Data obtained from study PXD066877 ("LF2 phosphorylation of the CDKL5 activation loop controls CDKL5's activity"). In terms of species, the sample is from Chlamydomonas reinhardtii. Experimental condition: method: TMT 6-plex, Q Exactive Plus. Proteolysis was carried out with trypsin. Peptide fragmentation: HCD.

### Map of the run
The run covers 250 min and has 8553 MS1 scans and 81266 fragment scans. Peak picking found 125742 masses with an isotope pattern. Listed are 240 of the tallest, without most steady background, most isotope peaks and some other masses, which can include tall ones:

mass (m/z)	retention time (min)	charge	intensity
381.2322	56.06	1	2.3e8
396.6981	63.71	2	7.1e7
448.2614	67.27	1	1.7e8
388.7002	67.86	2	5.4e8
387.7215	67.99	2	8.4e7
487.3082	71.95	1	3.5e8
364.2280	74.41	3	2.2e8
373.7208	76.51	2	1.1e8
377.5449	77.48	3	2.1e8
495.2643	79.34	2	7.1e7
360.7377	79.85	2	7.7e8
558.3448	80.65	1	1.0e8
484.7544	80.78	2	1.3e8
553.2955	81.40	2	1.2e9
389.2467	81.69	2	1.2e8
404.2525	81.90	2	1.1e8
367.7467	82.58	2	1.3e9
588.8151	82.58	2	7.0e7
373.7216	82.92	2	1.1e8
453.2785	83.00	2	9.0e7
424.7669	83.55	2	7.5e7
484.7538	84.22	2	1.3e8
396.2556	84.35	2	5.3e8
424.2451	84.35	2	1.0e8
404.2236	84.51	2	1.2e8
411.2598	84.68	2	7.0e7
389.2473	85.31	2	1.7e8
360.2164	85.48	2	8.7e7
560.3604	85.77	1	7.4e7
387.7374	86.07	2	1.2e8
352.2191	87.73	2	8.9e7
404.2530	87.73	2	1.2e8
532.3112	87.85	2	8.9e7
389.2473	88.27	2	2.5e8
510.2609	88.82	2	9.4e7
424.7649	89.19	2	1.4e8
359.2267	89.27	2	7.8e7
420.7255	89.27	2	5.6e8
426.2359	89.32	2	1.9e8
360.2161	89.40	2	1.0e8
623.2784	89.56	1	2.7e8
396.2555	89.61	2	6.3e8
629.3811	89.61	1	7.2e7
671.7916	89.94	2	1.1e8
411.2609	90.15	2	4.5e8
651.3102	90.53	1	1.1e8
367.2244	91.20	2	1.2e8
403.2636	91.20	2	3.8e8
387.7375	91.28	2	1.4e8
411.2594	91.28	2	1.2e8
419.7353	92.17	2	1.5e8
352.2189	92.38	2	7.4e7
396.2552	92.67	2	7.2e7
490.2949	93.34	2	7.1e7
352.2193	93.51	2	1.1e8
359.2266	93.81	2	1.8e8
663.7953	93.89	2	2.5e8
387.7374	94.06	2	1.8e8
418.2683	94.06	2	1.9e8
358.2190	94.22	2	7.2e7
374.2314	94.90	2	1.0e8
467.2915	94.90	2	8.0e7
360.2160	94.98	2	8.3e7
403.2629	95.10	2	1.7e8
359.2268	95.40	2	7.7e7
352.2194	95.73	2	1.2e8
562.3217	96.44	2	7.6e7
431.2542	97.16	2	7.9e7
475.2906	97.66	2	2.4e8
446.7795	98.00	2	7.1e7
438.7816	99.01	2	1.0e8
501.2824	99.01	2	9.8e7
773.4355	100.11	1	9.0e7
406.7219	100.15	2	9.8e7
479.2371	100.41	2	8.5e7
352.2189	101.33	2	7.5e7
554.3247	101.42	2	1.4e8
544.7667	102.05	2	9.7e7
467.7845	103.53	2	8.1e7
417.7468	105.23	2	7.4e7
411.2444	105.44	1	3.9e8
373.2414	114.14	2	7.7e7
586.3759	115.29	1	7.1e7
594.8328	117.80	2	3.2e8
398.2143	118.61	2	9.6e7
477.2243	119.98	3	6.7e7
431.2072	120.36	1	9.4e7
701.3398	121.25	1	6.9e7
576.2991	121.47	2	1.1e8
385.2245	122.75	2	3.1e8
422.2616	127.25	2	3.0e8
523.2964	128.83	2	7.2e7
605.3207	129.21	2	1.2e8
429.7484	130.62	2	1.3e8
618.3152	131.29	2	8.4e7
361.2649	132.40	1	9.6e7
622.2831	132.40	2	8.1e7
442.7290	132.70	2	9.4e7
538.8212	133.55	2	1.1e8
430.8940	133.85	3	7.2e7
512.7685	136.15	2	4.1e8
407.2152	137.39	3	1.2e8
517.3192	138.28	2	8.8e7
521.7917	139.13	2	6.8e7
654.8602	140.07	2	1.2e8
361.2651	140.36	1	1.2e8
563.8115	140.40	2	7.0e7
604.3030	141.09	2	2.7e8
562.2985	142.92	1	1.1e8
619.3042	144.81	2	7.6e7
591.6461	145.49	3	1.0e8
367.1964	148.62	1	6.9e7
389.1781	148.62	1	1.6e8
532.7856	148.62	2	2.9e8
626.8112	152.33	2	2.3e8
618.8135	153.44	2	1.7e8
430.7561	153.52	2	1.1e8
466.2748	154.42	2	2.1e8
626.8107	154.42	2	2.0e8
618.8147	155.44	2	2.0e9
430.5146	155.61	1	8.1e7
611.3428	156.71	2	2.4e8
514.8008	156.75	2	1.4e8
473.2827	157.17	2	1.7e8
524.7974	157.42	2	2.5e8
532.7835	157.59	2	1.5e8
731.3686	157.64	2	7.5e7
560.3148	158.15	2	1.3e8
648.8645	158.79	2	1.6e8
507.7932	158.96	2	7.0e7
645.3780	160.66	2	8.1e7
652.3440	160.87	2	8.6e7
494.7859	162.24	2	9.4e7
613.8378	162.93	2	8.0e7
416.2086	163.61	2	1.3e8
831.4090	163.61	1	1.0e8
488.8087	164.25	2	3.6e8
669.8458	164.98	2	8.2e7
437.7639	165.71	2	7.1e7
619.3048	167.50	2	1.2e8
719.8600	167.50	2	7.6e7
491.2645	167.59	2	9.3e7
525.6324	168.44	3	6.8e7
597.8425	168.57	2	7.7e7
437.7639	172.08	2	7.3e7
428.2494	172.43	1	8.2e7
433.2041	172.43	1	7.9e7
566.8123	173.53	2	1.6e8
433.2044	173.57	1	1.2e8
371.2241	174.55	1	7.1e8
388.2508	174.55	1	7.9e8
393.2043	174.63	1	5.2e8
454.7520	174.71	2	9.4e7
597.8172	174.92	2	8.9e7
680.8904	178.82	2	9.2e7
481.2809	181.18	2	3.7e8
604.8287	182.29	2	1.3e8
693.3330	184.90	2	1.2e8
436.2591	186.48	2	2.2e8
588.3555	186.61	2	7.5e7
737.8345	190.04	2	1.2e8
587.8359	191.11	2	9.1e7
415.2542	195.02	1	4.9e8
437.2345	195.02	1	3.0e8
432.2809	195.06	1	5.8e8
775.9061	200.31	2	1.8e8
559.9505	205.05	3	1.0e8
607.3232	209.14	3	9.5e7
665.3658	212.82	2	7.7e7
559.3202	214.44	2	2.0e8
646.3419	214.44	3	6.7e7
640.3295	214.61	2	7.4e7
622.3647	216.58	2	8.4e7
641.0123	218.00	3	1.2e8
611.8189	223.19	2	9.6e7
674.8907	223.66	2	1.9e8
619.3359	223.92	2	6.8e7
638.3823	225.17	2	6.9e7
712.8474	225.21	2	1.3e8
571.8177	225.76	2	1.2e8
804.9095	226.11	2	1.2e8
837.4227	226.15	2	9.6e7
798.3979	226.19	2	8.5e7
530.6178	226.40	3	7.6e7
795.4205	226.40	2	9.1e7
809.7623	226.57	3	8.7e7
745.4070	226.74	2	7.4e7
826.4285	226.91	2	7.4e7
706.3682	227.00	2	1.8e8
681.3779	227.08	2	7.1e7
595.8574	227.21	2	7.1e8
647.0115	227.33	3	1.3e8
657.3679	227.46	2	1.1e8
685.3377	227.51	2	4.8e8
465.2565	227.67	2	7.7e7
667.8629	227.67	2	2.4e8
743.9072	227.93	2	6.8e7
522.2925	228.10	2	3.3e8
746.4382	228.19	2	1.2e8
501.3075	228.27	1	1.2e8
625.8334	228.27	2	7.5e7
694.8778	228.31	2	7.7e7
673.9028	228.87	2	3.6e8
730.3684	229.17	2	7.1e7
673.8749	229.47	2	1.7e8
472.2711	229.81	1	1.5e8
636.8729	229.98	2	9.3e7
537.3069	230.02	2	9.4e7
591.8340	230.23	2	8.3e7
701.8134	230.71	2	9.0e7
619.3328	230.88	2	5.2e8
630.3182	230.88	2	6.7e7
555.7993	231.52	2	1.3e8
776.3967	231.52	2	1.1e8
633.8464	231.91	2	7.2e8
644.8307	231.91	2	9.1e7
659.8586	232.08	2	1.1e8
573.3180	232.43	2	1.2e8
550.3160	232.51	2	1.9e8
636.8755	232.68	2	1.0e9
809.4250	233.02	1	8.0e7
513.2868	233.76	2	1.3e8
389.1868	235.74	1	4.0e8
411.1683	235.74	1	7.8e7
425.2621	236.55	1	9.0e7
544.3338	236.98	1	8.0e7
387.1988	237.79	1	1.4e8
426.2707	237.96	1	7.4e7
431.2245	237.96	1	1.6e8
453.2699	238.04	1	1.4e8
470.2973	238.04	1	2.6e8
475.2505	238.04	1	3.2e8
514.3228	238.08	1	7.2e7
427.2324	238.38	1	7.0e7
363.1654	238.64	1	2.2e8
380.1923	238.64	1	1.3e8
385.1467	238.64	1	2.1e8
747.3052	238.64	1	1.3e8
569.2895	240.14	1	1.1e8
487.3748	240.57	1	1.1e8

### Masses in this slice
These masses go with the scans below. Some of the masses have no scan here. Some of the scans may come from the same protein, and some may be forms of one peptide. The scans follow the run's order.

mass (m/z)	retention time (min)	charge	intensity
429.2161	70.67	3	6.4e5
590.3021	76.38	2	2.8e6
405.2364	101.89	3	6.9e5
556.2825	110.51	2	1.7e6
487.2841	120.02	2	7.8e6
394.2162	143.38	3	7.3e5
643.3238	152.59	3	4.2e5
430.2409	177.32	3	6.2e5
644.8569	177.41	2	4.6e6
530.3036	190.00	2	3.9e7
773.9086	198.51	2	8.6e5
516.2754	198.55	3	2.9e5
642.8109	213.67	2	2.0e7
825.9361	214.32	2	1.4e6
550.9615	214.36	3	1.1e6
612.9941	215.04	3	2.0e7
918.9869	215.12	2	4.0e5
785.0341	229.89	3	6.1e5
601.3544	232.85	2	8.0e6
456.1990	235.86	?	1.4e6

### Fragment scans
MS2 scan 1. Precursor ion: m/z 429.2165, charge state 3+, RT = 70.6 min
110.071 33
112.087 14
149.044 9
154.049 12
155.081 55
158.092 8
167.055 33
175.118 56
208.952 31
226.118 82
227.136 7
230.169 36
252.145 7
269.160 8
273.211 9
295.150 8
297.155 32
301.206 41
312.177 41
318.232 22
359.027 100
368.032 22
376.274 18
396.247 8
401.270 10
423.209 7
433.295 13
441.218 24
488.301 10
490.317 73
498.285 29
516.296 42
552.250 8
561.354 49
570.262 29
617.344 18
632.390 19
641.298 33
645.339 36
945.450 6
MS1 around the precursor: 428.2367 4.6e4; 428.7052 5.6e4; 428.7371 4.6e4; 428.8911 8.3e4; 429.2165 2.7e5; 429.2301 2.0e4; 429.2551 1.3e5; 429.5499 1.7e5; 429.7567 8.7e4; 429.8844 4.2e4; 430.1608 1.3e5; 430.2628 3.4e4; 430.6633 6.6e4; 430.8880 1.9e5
Interpretation: [TMT6plex]-AQSEAEEHR
ID confidence: 99%
Protein: IQ motif and ubiquitin-like domain-containing protein (CHLRE_12g502000v5, A0A2K3D359)
Ions assigned:
m/z 110.07: imm(H)
m/z 112.09: imm(R-NH3)
m/z 158.09: y1-NH3
m/z 175.12: y1
m/z 230.17: cleaved tag
m/z 273.21: a1
m/z 295.15: y2-NH3
m/z 301.21: b1
m/z 312.18: y2
m/z 401.27: a2
m/z 423.21: precursor-H2O+++
m/z 441.22: y3
m/z 488.30: a3
m/z 498.29: b3-H2O
m/z 516.30: b3
m/z 552.25: y4-H2O
m/z 570.26: y4
m/z 617.34: a4
m/z 641.30: y5
m/z 645.34: b4

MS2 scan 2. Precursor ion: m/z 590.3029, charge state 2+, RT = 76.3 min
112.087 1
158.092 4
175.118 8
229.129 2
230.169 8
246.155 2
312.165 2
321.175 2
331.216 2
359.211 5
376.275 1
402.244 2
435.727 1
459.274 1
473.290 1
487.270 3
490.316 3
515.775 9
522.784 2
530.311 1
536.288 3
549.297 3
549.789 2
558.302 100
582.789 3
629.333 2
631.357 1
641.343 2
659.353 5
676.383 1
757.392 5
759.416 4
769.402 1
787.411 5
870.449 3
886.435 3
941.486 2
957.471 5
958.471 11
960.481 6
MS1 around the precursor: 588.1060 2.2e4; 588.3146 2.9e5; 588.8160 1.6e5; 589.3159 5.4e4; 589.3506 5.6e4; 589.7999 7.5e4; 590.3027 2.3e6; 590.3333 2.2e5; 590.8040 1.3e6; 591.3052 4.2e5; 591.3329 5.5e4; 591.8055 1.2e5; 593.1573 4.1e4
Interpretation: [TMT6plex]-EQATQM[Oxidation]AR
ID confidence: 99%
Protein: IQ motif and ubiquitin-like domain-containing protein (CHLRE_12g502000v5, A0A2K3D359)
Ions assigned:
m/z 112.09: imm(R-NH3)
m/z 158.09: y1-NH3
m/z 175.12: y1
m/z 229.13: y2-NH3
m/z 230.17: cleaved tag
m/z 246.16: y2
m/z 331.22: a1
m/z 359.21: b1
m/z 459.27: a2
m/z 487.27: b2
m/z 530.31: a3
m/z 558.30: b3
m/z 629.33: y6-CH4SO
m/z 631.36: a4
m/z 641.34: b4-H2O
m/z 659.35: b4
m/z 757.39: y7-CH4SO
m/z 759.42: a5
m/z 769.40: b5-H2O
m/z 787.41: b5
m/z 870.45: b6-CH4SO
m/z 941.49: b7-CH4SO

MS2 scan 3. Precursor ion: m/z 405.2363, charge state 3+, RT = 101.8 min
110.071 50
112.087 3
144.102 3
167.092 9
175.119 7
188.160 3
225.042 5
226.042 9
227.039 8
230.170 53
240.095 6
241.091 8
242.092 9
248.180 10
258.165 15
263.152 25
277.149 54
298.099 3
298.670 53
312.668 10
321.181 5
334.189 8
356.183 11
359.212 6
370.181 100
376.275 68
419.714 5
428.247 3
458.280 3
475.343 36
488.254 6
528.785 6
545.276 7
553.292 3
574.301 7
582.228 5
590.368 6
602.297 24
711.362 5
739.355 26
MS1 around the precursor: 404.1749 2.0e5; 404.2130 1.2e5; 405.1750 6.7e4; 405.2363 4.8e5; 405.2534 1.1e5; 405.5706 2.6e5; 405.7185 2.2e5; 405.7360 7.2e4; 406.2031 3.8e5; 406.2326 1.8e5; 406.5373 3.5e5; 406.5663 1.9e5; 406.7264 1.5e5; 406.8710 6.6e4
Interpretation: [TMT6plex]-EEGGHVK[TMT6plex]
ID confidence: 99%
Protein: Uncharacterized protein (CHLRE_13g583600v5, A8HU66)
Ions assigned:
m/z 110.07: imm(H)
m/z 230.17: cleaved tag
m/z 359.21: b1
m/z 370.18: b5++
m/z 376.28: y1
m/z 419.71: b6++
m/z 428.25: y6++
m/z 475.34: y2
m/z 488.25: b2
m/z 545.28: b3
m/z 574.30: a4
m/z 602.30: b4
m/z 711.36: a5
m/z 739.36: b5

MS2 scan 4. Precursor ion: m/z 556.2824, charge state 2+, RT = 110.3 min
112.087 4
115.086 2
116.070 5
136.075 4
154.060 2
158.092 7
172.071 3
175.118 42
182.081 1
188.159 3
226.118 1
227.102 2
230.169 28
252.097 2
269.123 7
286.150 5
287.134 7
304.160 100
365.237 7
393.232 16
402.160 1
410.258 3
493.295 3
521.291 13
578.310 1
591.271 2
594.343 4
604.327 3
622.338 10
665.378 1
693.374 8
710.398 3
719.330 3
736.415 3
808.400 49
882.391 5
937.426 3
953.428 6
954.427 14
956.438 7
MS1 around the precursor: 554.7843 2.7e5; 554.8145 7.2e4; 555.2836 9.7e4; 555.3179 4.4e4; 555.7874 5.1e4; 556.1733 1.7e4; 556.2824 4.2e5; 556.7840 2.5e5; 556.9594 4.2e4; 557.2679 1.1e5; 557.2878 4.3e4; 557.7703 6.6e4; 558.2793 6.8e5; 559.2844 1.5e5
Interpretation: [TMT6plex]-YQTADER
ID confidence: 99%
Protein: IQ motif and ubiquitin-like domain-containing protein (CHLRE_12g502000v5, A0A2K3D359)
Ions assigned:
m/z 112.09: imm(R-NH3)
m/z 136.08: imm(Y)
m/z 158.09: y1-NH3
m/z 175.12: y1
m/z 230.17: cleaved tag
m/z 286.15: y2-H2O
m/z 287.13: y2-NH3
m/z 304.16: y2
m/z 365.24: a1
m/z 393.23: b1
m/z 402.16: y3-NH3
m/z 493.30: a2
m/z 521.29: b2
m/z 591.27: y5
m/z 594.34: a3
m/z 604.33: b3-H2O
m/z 622.34: b3
m/z 665.38: a4
m/z 693.37: b4
m/z 719.33: y6
m/z 808.40: b5

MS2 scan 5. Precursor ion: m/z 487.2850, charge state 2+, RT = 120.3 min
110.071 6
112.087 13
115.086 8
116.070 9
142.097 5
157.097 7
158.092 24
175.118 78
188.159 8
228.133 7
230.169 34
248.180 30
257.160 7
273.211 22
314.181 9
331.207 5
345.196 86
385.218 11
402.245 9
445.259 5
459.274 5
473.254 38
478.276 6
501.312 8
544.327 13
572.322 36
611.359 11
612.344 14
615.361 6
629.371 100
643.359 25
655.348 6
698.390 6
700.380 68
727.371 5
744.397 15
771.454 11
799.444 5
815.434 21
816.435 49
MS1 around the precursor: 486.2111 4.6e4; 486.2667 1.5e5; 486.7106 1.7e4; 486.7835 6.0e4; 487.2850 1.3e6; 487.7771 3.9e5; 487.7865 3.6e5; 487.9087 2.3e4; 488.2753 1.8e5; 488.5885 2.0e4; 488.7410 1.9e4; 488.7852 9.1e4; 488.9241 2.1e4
Interpretation: [TMT6plex]-N[Deamidated]QVAGVR
ID confidence: 99%
Protein: Flagellar radial spoke protein 6 (RSP6, Q01657)
Ions assigned:
m/z 112.09: imm(R-NH3)
m/z 157.10: GV internal
m/z 158.09: y1-NH3
m/z 175.12: y1
m/z 228.13: QV internal
m/z 230.17: cleaved tag
m/z 257.16: y2-NH3
m/z 314.18: y3-NH3
m/z 331.21: y3
m/z 345.20: b1
m/z 385.22: y4-NH3
m/z 402.25: y4
m/z 445.26: a2
m/z 473.25: b2
m/z 478.28: precursor-H2O++
m/z 501.31: y5
m/z 544.33: a3
m/z 572.32: b3
m/z 612.34: y6-NH3
m/z 615.36: a4
m/z 629.37: y6
m/z 643.36: b4
m/z 700.38: b5
m/z 771.45: a6
m/z 799.44: b6

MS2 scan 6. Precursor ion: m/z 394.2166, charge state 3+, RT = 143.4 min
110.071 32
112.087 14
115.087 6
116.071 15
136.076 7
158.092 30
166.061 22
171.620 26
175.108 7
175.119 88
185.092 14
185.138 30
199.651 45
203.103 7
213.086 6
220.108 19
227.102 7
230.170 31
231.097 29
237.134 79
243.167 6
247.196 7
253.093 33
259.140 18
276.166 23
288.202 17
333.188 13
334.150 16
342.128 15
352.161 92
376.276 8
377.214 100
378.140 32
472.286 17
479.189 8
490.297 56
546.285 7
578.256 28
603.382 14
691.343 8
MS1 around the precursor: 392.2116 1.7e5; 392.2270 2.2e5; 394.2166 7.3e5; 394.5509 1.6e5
Interpretation: VHDPELLTTR
ID confidence: 99%
Protein: aspartate--tRNA ligase (CHLRE_06g279150v5, A8J1X8)
Ions assigned:
m/z 110.07: imm(H)
m/z 112.09: imm(R-NH3)
m/z 158.09: y1-NH3
m/z 175.11: TT-CO internal
m/z 175.12: y1
m/z 185.09: DP-CO internal
m/z 203.10: TT internal
m/z 213.09: DP internal
m/z 227.10: PE internal
m/z 237.13: b2
m/z 253.09: HD internal
m/z 259.14: y2-NH3
m/z 276.17: y2
m/z 334.15: b3-H2O
m/z 342.13: DPE internal
m/z 352.16: b3
m/z 377.21: y3
m/z 472.29: y4-H2O
m/z 479.19: HDPE internal
m/z 490.30: y4
m/z 578.26: b5
m/z 603.38: y5
m/z 691.34: b6

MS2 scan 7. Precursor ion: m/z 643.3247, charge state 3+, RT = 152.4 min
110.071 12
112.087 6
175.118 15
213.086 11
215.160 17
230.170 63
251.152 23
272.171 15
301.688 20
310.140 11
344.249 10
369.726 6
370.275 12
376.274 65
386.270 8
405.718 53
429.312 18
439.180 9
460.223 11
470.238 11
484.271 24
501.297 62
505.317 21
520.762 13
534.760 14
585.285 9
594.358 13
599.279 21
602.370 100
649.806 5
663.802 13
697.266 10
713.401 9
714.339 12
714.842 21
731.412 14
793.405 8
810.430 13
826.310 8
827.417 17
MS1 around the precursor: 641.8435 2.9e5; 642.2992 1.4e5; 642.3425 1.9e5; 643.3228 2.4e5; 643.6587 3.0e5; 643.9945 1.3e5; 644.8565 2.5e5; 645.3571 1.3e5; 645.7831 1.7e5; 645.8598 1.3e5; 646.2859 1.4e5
Interpretation: [TMT6plex]-RDPPDEEEEPEK[TMT6plex]
ID confidence: 99%
Protein: Flagellar radial spoke protein 6 (RSP6, Q01657)
Ions assigned:
m/z 112.09: imm(R-NH3)
m/z 213.09: DP internal
m/z 230.17: cleaved tag
m/z 251.15: b2++
m/z 301.69: y3++
m/z 310.14: DPP internal
m/z 376.27: y1
m/z 386.27: b1
m/z 405.72: b5++
m/z 439.18: PPDE internal
m/z 470.24: b6++
m/z 484.27: b2-NH3
m/z 501.30: b2
m/z 505.32: y2
m/z 534.76: b7++
m/z 599.28: b8++
m/z 602.37: y3
m/z 663.80: b9++
m/z 697.27: PPDEEE internal
m/z 713.40: y4-H2O
m/z 714.34: y10++
m/z 714.84: y10++ M+1
m/z 731.41: y4
m/z 793.41: b5-NH3
m/z 810.43: b5

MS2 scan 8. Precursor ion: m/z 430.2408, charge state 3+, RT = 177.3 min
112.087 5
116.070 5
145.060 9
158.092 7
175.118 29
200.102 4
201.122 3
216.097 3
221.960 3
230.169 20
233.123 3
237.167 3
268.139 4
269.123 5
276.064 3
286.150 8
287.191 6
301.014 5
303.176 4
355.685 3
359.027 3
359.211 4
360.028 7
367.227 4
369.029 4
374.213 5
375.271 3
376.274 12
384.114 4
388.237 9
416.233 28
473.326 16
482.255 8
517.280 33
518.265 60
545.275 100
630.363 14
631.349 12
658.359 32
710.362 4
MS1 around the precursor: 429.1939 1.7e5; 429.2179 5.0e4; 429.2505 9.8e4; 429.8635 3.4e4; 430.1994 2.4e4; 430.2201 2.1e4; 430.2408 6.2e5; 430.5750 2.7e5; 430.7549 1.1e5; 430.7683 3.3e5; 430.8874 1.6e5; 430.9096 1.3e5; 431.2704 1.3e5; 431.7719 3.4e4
Interpretation: [TMT6plex]-GEEIISGAQR
ID confidence: 99%
Protein: aspartate--tRNA ligase (CHLRE_06g279150v5, A8J1X8)
Ions assigned:
m/z 112.09: imm(R-NH3)
m/z 145.06: SG internal
m/z 158.09: y1-NH3
m/z 175.12: y1
m/z 200.10: AQ internal
m/z 201.12: IS internal
m/z 216.10: SGA internal
m/z 230.17: cleaved tag
m/z 286.15: y2-NH3
m/z 287.19: b1
m/z 303.18: y2
m/z 374.21: y3
m/z 388.24: a2
m/z 416.23: b2
m/z 517.28: a3
m/z 518.27: y5
m/z 545.28: b3
m/z 630.36: a4
m/z 631.35: y6
m/z 658.36: b4

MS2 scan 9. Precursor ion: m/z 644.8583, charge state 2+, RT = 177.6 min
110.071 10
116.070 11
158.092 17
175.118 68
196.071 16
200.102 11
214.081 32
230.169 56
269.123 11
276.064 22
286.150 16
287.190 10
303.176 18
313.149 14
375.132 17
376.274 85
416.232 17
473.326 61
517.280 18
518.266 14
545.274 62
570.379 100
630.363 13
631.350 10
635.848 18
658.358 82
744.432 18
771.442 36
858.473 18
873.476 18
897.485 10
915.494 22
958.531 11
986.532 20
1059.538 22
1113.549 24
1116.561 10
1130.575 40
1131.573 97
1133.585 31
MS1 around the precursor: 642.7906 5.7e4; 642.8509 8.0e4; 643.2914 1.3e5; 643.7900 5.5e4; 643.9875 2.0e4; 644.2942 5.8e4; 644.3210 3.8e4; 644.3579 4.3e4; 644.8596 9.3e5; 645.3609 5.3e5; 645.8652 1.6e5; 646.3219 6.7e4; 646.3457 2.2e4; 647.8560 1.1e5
Same neutral mass as scan 8, at another charge and at about the same time. Recurring here: scan 8's b1, b2, b3, b4, y1, y2, y5 and y6.
Interpretation: [TMT6plex]-GEEIISGAQR
ID confidence: 99%
Protein: aspartate--tRNA ligase (CHLRE_06g279150v5, A8J1X8)
Ions assigned:
m/z 158.09: y1-NH3
m/z 175.12: y1
m/z 200.10: AQ internal
m/z 230.17: cleaved tag
m/z 286.15: y2-NH3
m/z 287.19: b1
m/z 303.18: y2
m/z 416.23: b2
m/z 517.28: a3
m/z 518.27: y5
m/z 545.27: b3
m/z 630.36: a4
m/z 631.35: y6
m/z 635.85: precursor-H2O++
m/z 658.36: b4
m/z 744.43: y7
m/z 771.44: b5
m/z 858.47: b6
m/z 873.48: y8
m/z 897.49: b7-H2O
m/z 915.49: b7
m/z 958.53: a8
m/z 986.53: b8

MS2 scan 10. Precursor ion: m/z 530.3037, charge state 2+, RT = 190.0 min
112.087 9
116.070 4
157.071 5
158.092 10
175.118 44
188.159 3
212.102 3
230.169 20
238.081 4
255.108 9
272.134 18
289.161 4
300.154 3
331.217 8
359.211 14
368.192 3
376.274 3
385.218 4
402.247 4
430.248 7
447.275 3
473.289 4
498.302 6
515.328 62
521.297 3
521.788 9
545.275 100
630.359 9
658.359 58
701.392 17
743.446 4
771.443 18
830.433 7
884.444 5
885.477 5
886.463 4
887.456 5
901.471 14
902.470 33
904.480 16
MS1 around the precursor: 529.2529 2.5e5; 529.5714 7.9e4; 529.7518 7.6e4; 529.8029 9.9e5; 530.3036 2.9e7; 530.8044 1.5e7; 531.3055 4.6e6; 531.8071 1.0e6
Interpretation: [TMT6plex]-EADLLNR
ID confidence: 99%
Protein: IQ motif and ubiquitin-like domain-containing protein (CHLRE_12g502000v5, A0A2K3D359)
Ions assigned:
m/z 112.09: imm(R-NH3)
m/z 158.09: y1-NH3
m/z 175.12: y1
m/z 230.17: cleaved tag
m/z 272.13: y2-NH3
m/z 289.16: y2
m/z 300.15: ADL internal
m/z 331.22: a1
m/z 359.21: b1
m/z 385.22: y3-NH3
m/z 402.25: y3
m/z 430.25: b2
m/z 498.30: y4-NH3
m/z 515.33: y4
m/z 521.30: precursor-H2O++
m/z 521.79: precursor-NH3++
m/z 545.28: b3
m/z 630.36: y5
m/z 658.36: b4
m/z 701.39: y6
m/z 743.45: a5
m/z 771.44: b5
m/z 885.48: b6

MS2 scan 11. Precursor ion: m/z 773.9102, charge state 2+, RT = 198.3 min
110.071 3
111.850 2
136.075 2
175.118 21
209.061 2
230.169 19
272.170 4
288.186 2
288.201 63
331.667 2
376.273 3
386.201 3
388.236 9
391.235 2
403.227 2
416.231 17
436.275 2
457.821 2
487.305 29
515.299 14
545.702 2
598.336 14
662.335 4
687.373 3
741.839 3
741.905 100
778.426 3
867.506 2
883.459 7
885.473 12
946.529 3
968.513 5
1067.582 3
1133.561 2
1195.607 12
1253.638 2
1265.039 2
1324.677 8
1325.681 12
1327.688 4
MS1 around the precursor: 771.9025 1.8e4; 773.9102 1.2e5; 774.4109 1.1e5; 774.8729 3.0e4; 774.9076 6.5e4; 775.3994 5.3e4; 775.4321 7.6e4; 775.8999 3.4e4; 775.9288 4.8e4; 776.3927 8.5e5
Interpretation: [TMT6plex]-GEVM[Oxidation]PTVGQDLR
ID confidence: 99%
Protein: aspartate--tRNA ligase (CHLRE_06g279150v5, A8J1X8)
Ions assigned:
m/z 175.12: y1
m/z 230.17: cleaved tag
m/z 288.20: y2
m/z 386.20: y3-NH3
m/z 388.24: a2
m/z 403.23: y3
m/z 416.23: b2
m/z 487.31: a3
m/z 515.30: b3
m/z 598.34: b4-CH4SO
m/z 662.34: b4
m/z 687.37: y6
m/z 741.91: precursor-CH4SO++
m/z 885.47: y8
m/z 968.51: y9-CH4SO
m/z 1067.58: y10-CH4SO
m/z 1195.61: b10-CH4SO

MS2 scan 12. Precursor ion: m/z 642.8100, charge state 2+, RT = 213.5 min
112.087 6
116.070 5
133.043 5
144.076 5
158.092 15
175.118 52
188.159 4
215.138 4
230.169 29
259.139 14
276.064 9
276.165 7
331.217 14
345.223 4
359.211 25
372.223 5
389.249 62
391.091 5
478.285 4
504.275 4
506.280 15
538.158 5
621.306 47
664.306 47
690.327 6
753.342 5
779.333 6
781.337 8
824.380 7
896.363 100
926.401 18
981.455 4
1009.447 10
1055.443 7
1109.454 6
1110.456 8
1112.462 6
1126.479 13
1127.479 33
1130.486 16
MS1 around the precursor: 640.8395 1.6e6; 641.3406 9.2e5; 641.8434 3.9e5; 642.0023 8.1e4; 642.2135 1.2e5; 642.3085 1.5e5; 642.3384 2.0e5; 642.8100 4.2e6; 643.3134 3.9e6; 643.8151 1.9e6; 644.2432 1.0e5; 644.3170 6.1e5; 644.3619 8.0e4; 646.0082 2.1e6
Interpretation: [TMT6plex]-EFDC[Carbamidomethyl]DLTR
ID confidence: 99%
Protein: IQ motif and ubiquitin-like domain-containing protein (CHLRE_12g502000v5, A0A2K3D359)
Ions assigned:
m/z 112.09: imm(R-NH3)
m/z 133.04: imm(C(cam))
m/z 158.09: y1-NH3
m/z 175.12: y1
m/z 215.14: LT internal
m/z 230.17: cleaved tag
m/z 259.14: y2-NH3
m/z 276.06: DC[Carbamidomethyl] internal
m/z 276.17: y2
m/z 331.22: a1
m/z 359.21: b1
m/z 372.22: y3-NH3
m/z 389.25: y3
m/z 391.09: DC[Carbamidomethyl]D internal
m/z 478.29: a2
m/z 504.28: y4
m/z 506.28: b2
m/z 538.16: FDC[Carbamidomethyl]D internal
m/z 621.31: b3
m/z 664.31: y5
m/z 753.34: a4
m/z 779.33: y6
m/z 781.34: b4
m/z 896.36: b5
m/z 926.40: y7
m/z 981.46: a6
m/z 1009.45: b6

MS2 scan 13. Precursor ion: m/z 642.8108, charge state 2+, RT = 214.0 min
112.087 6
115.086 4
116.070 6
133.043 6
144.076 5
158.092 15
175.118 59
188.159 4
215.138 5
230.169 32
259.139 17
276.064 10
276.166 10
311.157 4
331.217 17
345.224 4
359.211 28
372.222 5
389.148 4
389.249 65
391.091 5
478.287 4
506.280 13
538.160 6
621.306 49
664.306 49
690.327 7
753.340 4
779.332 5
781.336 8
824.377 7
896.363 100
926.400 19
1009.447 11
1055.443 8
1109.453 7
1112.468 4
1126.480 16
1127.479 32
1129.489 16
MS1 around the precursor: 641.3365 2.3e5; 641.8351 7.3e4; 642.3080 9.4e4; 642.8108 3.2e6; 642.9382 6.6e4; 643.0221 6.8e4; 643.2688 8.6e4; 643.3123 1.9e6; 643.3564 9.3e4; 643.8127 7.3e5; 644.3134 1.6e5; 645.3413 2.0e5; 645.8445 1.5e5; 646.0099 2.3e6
The same precursor as scan 12. The peaks in common include that scan's b5, b6, y1, y2, y3, y5, y6 and y7.
Interpretation: [TMT6plex]-EFDC[Carbamidomethyl]DLTR
ID confidence: 99%
Protein: IQ motif and ubiquitin-like domain-containing protein (CHLRE_12g502000v5, A0A2K3D359)
Ions assigned:
m/z 112.09: imm(R-NH3)
m/z 133.04: imm(C(cam))
m/z 158.09: y1-NH3
m/z 175.12: y1
m/z 215.14: LT internal
m/z 230.17: cleaved tag
m/z 259.14: y2-NH3
m/z 276.06: DC[Carbamidomethyl] internal
m/z 276.17: y2
m/z 331.22: a1
m/z 359.21: b1
m/z 372.22: y3-NH3
m/z 389.15: C[Carbamidomethyl]DL internal
m/z 389.25: y3
m/z 391.09: DC[Carbamidomethyl]D internal
m/z 478.29: a2
m/z 506.28: b2
m/z 538.16: FDC[Carbamidomethyl]D internal
m/z 621.31: b3
m/z 664.31: y5
m/z 753.34: a4
m/z 779.33: y6
m/z 781.34: b4
m/z 896.36: b5
m/z 926.40: y7
m/z 1009.45: b6

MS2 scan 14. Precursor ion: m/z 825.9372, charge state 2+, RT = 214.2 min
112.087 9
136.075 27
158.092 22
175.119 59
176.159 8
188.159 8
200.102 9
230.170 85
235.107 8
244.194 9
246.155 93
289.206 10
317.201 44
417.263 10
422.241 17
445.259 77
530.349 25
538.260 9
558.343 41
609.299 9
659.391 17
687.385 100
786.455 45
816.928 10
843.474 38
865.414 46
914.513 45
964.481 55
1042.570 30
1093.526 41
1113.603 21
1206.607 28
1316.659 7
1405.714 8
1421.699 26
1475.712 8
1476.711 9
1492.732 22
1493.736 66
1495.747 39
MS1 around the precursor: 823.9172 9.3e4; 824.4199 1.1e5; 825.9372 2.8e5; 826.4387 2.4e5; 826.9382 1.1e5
Interpretation: [TMT6plex]-SQIEVGAQAYEAR
ID confidence: 99%
Protein: IQ motif and ubiquitin-like domain-containing protein (CHLRE_12g502000v5, A0A2K3D359)
Ions assigned:
m/z 112.09: imm(R-NH3)
m/z 136.08: imm(Y)
m/z 158.09: y1-NH3
m/z 175.12: y1
m/z 200.10: AQ internal
m/z 230.17: cleaved tag
m/z 235.11: AY internal
m/z 246.16: y2
m/z 289.21: a1
m/z 317.20: b1
m/z 417.26: a2
m/z 445.26: b2
m/z 530.35: a3
m/z 538.26: y4
m/z 558.34: b3
m/z 609.30: y5
m/z 659.39: a4
m/z 687.39: b4
m/z 786.46: b5
m/z 816.93: precursor-H2O++
m/z 843.47: b6
m/z 865.41: y8
m/z 914.51: b7
m/z 964.48: y9
m/z 1042.57: b8
m/z 1093.53: y10
m/z 1113.60: b9
m/z 1206.61: y11
m/z 1316.66: y12-H2O
m/z 1405.71: b11

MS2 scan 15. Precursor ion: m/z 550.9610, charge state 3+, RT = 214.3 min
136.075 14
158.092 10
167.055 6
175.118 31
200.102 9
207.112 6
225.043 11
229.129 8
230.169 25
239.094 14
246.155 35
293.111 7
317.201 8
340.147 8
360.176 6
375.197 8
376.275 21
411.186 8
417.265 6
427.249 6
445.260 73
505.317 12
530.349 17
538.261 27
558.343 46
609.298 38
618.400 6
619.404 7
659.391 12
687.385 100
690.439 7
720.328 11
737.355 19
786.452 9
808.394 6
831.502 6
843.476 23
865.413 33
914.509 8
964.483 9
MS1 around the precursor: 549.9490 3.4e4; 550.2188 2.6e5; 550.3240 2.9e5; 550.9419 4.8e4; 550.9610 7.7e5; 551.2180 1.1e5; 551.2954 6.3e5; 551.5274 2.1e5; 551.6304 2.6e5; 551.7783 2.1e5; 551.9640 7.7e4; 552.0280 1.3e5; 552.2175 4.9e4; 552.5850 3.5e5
Same neutral mass as scan 14, in a different charge state and at about the same time. Shared peaks include scan 14's b6, b7, y1, y2, y4, y5, y8 and y9.
Interpretation: [TMT6plex]-SQIEVGAQAYEAR
ID confidence: 99%
Protein: IQ motif and ubiquitin-like domain-containing protein (CHLRE_12g502000v5, A0A2K3D359)
Ions assigned:
m/z 136.08: imm(Y)
m/z 158.09: y1-NH3
m/z 175.12: y1
m/z 200.10: AQ internal
m/z 229.13: y2-NH3
m/z 230.17: cleaved tag
m/z 246.16: y2
m/z 293.11: YE internal
m/z 317.20: b1
m/z 360.18: y6-H2O++
m/z 375.20: y3
m/z 417.27: a2
m/z 427.25: b2-H2O
m/z 445.26: b2
m/z 530.35: a3
m/z 538.26: y4
m/z 558.34: b3
m/z 609.30: y5
m/z 659.39: a4
m/z 687.39: b4
m/z 720.33: y6-NH3
m/z 737.36: y6
m/z 786.45: b5
m/z 808.39: y7
m/z 843.48: b6
m/z 865.41: y8
m/z 914.51: b7
m/z 964.48: y9

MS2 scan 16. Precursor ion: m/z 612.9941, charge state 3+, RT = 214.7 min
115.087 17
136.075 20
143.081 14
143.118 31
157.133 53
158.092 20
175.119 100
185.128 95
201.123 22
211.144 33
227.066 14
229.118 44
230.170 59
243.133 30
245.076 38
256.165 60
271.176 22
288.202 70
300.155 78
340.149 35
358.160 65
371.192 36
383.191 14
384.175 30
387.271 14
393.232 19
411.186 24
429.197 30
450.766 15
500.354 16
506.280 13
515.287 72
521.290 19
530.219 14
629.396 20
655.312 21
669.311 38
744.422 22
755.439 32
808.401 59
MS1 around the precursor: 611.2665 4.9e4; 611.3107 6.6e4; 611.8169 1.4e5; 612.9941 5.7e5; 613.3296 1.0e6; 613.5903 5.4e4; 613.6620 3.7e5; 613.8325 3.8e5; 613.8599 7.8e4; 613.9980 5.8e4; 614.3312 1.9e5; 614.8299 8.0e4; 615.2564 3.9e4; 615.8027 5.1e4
Against scan 4, the neutral mass is about 725.41 Da heavier. Shared peaks include scan 4's b1, b2, b5 and y1.
Interpretation: [TMT6plex]-YQTADERDEIVLR
ID confidence: 99%
Protein: IQ motif and ubiquitin-like domain-containing protein (CHLRE_12g502000v5, A0A2K3D359)
Ions assigned:
m/z 136.08: imm(Y)
m/z 158.09: y1-NH3
m/z 175.12: y1
m/z 230.17: cleaved tag
m/z 271.18: y2-NH3
m/z 288.20: y2
m/z 340.15: DEI-H2O internal
m/z 358.16: DEI internal
m/z 387.27: y3
m/z 393.23: b1
m/z 450.77: y7++
m/z 500.35: y4
m/z 506.28: y8-H2O++
m/z 515.29: y8++
m/z 521.29: b2
m/z 530.22: ERDE internal
m/z 629.40: y5
m/z 669.31: b9++
m/z 744.42: y6
m/z 808.40: b5

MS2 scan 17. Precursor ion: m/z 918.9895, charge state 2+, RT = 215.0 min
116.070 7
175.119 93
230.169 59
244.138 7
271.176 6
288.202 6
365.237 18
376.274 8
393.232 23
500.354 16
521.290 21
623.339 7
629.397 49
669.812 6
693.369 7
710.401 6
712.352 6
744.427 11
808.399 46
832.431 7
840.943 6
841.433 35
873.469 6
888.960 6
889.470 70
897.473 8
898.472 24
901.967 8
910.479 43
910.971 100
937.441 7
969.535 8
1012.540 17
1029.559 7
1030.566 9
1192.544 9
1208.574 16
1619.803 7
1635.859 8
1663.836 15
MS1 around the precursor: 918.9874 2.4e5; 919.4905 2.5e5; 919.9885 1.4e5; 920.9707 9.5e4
Same neutral mass as scan 16, at another charge and at about the same time. Shared peaks include scan 16's b1, b2, b5, y1, y2, y4, y5 and y6.
Interpretation: [TMT6plex]-YQTADERDEIVLR
ID confidence: 99%
Protein: IQ motif and ubiquitin-like domain-containing protein (CHLRE_12g502000v5, A0A2K3D359)
Ions assigned:
m/z 175.12: y1
m/z 230.17: cleaved tag
m/z 271.18: y2-NH3
m/z 288.20: y2
m/z 365.24: a1
m/z 393.23: b1
m/z 500.35: y4
m/z 521.29: b2
m/z 629.40: y5
m/z 693.37: b4
m/z 744.43: y6
m/z 808.40: b5
m/z 910.48: precursor-NH3++
m/z 937.44: b6
m/z 1012.54: y8-NH3
m/z 1029.56: y8
m/z 1030.57: y8 M+1
m/z 1208.57: b8

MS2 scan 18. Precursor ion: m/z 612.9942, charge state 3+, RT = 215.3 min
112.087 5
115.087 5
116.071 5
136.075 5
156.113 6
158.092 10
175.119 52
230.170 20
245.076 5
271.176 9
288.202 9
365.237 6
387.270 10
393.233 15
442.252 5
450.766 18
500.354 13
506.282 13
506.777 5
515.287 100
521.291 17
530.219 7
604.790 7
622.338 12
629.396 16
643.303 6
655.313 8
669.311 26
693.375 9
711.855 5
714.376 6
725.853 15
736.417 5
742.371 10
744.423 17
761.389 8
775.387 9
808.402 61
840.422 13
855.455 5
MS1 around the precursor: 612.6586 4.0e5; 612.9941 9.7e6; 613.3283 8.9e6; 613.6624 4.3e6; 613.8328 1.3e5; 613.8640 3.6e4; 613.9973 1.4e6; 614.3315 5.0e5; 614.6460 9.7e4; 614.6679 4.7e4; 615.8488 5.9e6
The same precursor as scan 16. Recurring here: scan 16's y1, y2, y3, y4, y5, y6, y7++ and y8++.
Interpretation: [TMT6plex]-YQTADERDEIVLR
ID confidence: 99%
Protein: IQ motif and ubiquitin-like domain-containing protein (CHLRE_12g502000v5, A0A2K3D359)
Ions assigned:
m/z 112.09: imm(R-NH3)
m/z 136.08: imm(Y)
m/z 158.09: y1-NH3
m/z 175.12: y1
m/z 230.17: cleaved tag
m/z 245.08: DE internal
m/z 271.18: y2-NH3
m/z 288.20: y2
m/z 365.24: a1
m/z 387.27: y3
m/z 393.23: b1
m/z 442.25: y7-NH3++
m/z 450.77: y7++
m/z 500.35: y4
m/z 506.28: y8-H2O++
m/z 506.78: y8-NH3++
m/z 515.29: y8++
m/z 521.29: b2
m/z 530.22: ERDE internal
m/z 604.79: b8++
m/z 622.34: b3
m/z 629.40: y5
m/z 669.31: b9++
m/z 693.38: b4
m/z 725.85: b10++
m/z 744.42: y6
m/z 775.39: b11++
m/z 808.40: b5

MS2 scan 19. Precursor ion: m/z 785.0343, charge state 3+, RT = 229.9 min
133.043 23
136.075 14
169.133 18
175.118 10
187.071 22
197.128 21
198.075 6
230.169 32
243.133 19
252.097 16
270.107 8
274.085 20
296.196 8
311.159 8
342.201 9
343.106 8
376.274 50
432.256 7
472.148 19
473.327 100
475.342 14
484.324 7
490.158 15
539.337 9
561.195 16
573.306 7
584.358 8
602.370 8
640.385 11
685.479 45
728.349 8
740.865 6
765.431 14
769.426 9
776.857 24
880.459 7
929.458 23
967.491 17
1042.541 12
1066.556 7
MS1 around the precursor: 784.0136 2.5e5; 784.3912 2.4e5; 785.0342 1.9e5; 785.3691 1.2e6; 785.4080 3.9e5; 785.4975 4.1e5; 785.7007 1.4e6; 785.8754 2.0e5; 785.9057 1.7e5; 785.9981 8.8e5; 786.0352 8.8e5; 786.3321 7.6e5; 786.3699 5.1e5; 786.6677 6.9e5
Interpretation: [TMT6plex]-EGGYPDVDPM[Oxidation]GDLNTELER with an M+1 precursor
ID confidence: 50%
Alternatives: [TMT6plex]-EGGYPDVDP[Oxidation]MGDLNTELER with an M+1 precursor - 5%
The site of the modification is ambiguous.
Protein: aspartate--tRNA ligase (CHLRE_06g279150v5, A8J1X8), if the peptide is right
Ions assigned (best match):
m/z 136.08: imm(Y)
m/z 175.12: y1
m/z 230.17: cleaved tag
m/z 929.46: b7-H2O

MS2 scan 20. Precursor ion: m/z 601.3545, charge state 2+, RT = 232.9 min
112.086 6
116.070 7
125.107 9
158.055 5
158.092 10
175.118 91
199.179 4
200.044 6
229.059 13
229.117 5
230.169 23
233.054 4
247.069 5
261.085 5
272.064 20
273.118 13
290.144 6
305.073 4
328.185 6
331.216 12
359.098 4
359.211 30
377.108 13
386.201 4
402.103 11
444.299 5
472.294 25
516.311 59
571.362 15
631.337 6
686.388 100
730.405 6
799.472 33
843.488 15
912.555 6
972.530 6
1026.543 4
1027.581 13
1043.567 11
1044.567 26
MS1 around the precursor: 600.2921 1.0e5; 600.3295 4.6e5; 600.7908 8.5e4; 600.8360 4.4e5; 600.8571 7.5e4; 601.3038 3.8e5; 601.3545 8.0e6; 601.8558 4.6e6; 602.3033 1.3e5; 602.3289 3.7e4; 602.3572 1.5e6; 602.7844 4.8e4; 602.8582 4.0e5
Interpretation: [TMT6plex]-ELVDLIDR
ID confidence: 99%
Protein: IQ motif and ubiquitin-like domain-containing protein (CHLRE_12g502000v5, A0A2K3D359)
Ions assigned:
m/z 112.09: imm(R-NH3)
m/z 158.09: y1-NH3
m/z 175.12: y1
m/z 229.12: DL internal
m/z 230.17: cleaved tag
m/z 273.12: y2-NH3
m/z 290.14: y2
m/z 328.19: LVD internal
m/z 331.22: a1
m/z 359.21: b1
m/z 386.20: y3-NH3
m/z 444.30: a2
m/z 472.29: b2
m/z 516.31: y4
m/z 571.36: b3
m/z 631.34: y5
m/z 686.39: b4
m/z 730.41: y6
m/z 799.47: b5
m/z 843.49: y7
m/z 912.56: b6
m/z 1027.58: b7

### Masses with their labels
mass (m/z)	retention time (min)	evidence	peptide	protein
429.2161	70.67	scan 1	[TMT6plex]-AQSEAEEHR	IQ motif and ubiquitin-like domain-containing protein (A0A2K3D359)
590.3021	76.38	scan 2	[TMT6plex]-EQATQM[Oxidation]AR	IQ motif and ubiquitin-like domain-containing protein (A0A2K3D359)
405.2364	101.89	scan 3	[TMT6plex]-EEGGHVK[TMT6plex]	Uncharacterized protein (A8HU66)
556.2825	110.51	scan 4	[TMT6plex]-YQTADER	IQ motif and ubiquitin-like domain-containing protein (A0A2K3D359)
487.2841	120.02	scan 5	[TMT6plex]-N[Deamidated]QVAGVR	RSP6
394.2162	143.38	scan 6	VHDPELLTTR	aspartate--tRNA ligase (A8J1X8)
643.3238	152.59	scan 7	[TMT6plex]-RDPPDEEEEPEK[TMT6plex]	RSP6
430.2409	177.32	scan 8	[TMT6plex]-GEEIISGAQR	aspartate--tRNA ligase (A8J1X8)
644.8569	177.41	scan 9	[TMT6plex]-GEEIISGAQR	aspartate--tRNA ligase (A8J1X8)
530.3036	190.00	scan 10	[TMT6plex]-EADLLNR	IQ motif and ubiquitin-like domain-containing protein (A0A2K3D359)
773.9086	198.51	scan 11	[TMT6plex]-GEVM[Oxidation]PTVGQDLR	aspartate--tRNA ligase (A8J1X8)
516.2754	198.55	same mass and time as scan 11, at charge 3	[TMT6plex]-GEVM[Oxidation]PTVGQDLR	aspartate--tRNA ligase (A8J1X8)
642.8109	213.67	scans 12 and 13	[TMT6plex]-EFDC[Carbamidomethyl]DLTR	IQ motif and ubiquitin-like domain-containing protein (A0A2K3D359)
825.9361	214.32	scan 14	[TMT6plex]-SQIEVGAQAYEAR	IQ motif and ubiquitin-like domain-containing protein (A0A2K3D359)
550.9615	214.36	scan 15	[TMT6plex]-SQIEVGAQAYEAR	IQ motif and ubiquitin-like domain-containing protein (A0A2K3D359)
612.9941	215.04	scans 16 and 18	[TMT6plex]-YQTADERDEIVLR	IQ motif and ubiquitin-like domain-containing protein (A0A2K3D359)
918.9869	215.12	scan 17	[TMT6plex]-YQTADERDEIVLR	IQ motif and ubiquitin-like domain-containing protein (A0A2K3D359)
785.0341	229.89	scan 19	[TMT6plex]-EGGYPDVDPM[Oxidation]GDLNTELER with an M+1 precursor (only a guess)	aspartate--tRNA ligase (A8J1X8), if the peptide is right
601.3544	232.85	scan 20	[TMT6plex]-ELVDLIDR	IQ motif and ubiquitin-like domain-containing protein (A0A2K3D359)
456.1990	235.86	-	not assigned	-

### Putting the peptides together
- Scans 1, 2, 4, 10, 12, 13, 14, 15, 16, 17, 18 and 20: 8 peptides of IQ motif and ubiquitin-like domain-containing protein (CHLRE_12g502000v5, A0A2K3D359). These scans cover residues 203-215, 368-375, 393-405, 444-452 and 594-616 of its 682 residues.
- Scans 5 and 7: 2 peptides of Flagellar radial spoke protein 6 (RSP6, Q01657). These scans cover residues 317-328 and 378-384 of its 459 residues.
- Scans 6, 8, 9 and 11: 3 peptides of aspartate--tRNA ligase (CHLRE_06g279150v5, A8J1X8). These scans cover residues 213-224 and 466-485 of its 545 residues. Scan 19 may belong here too.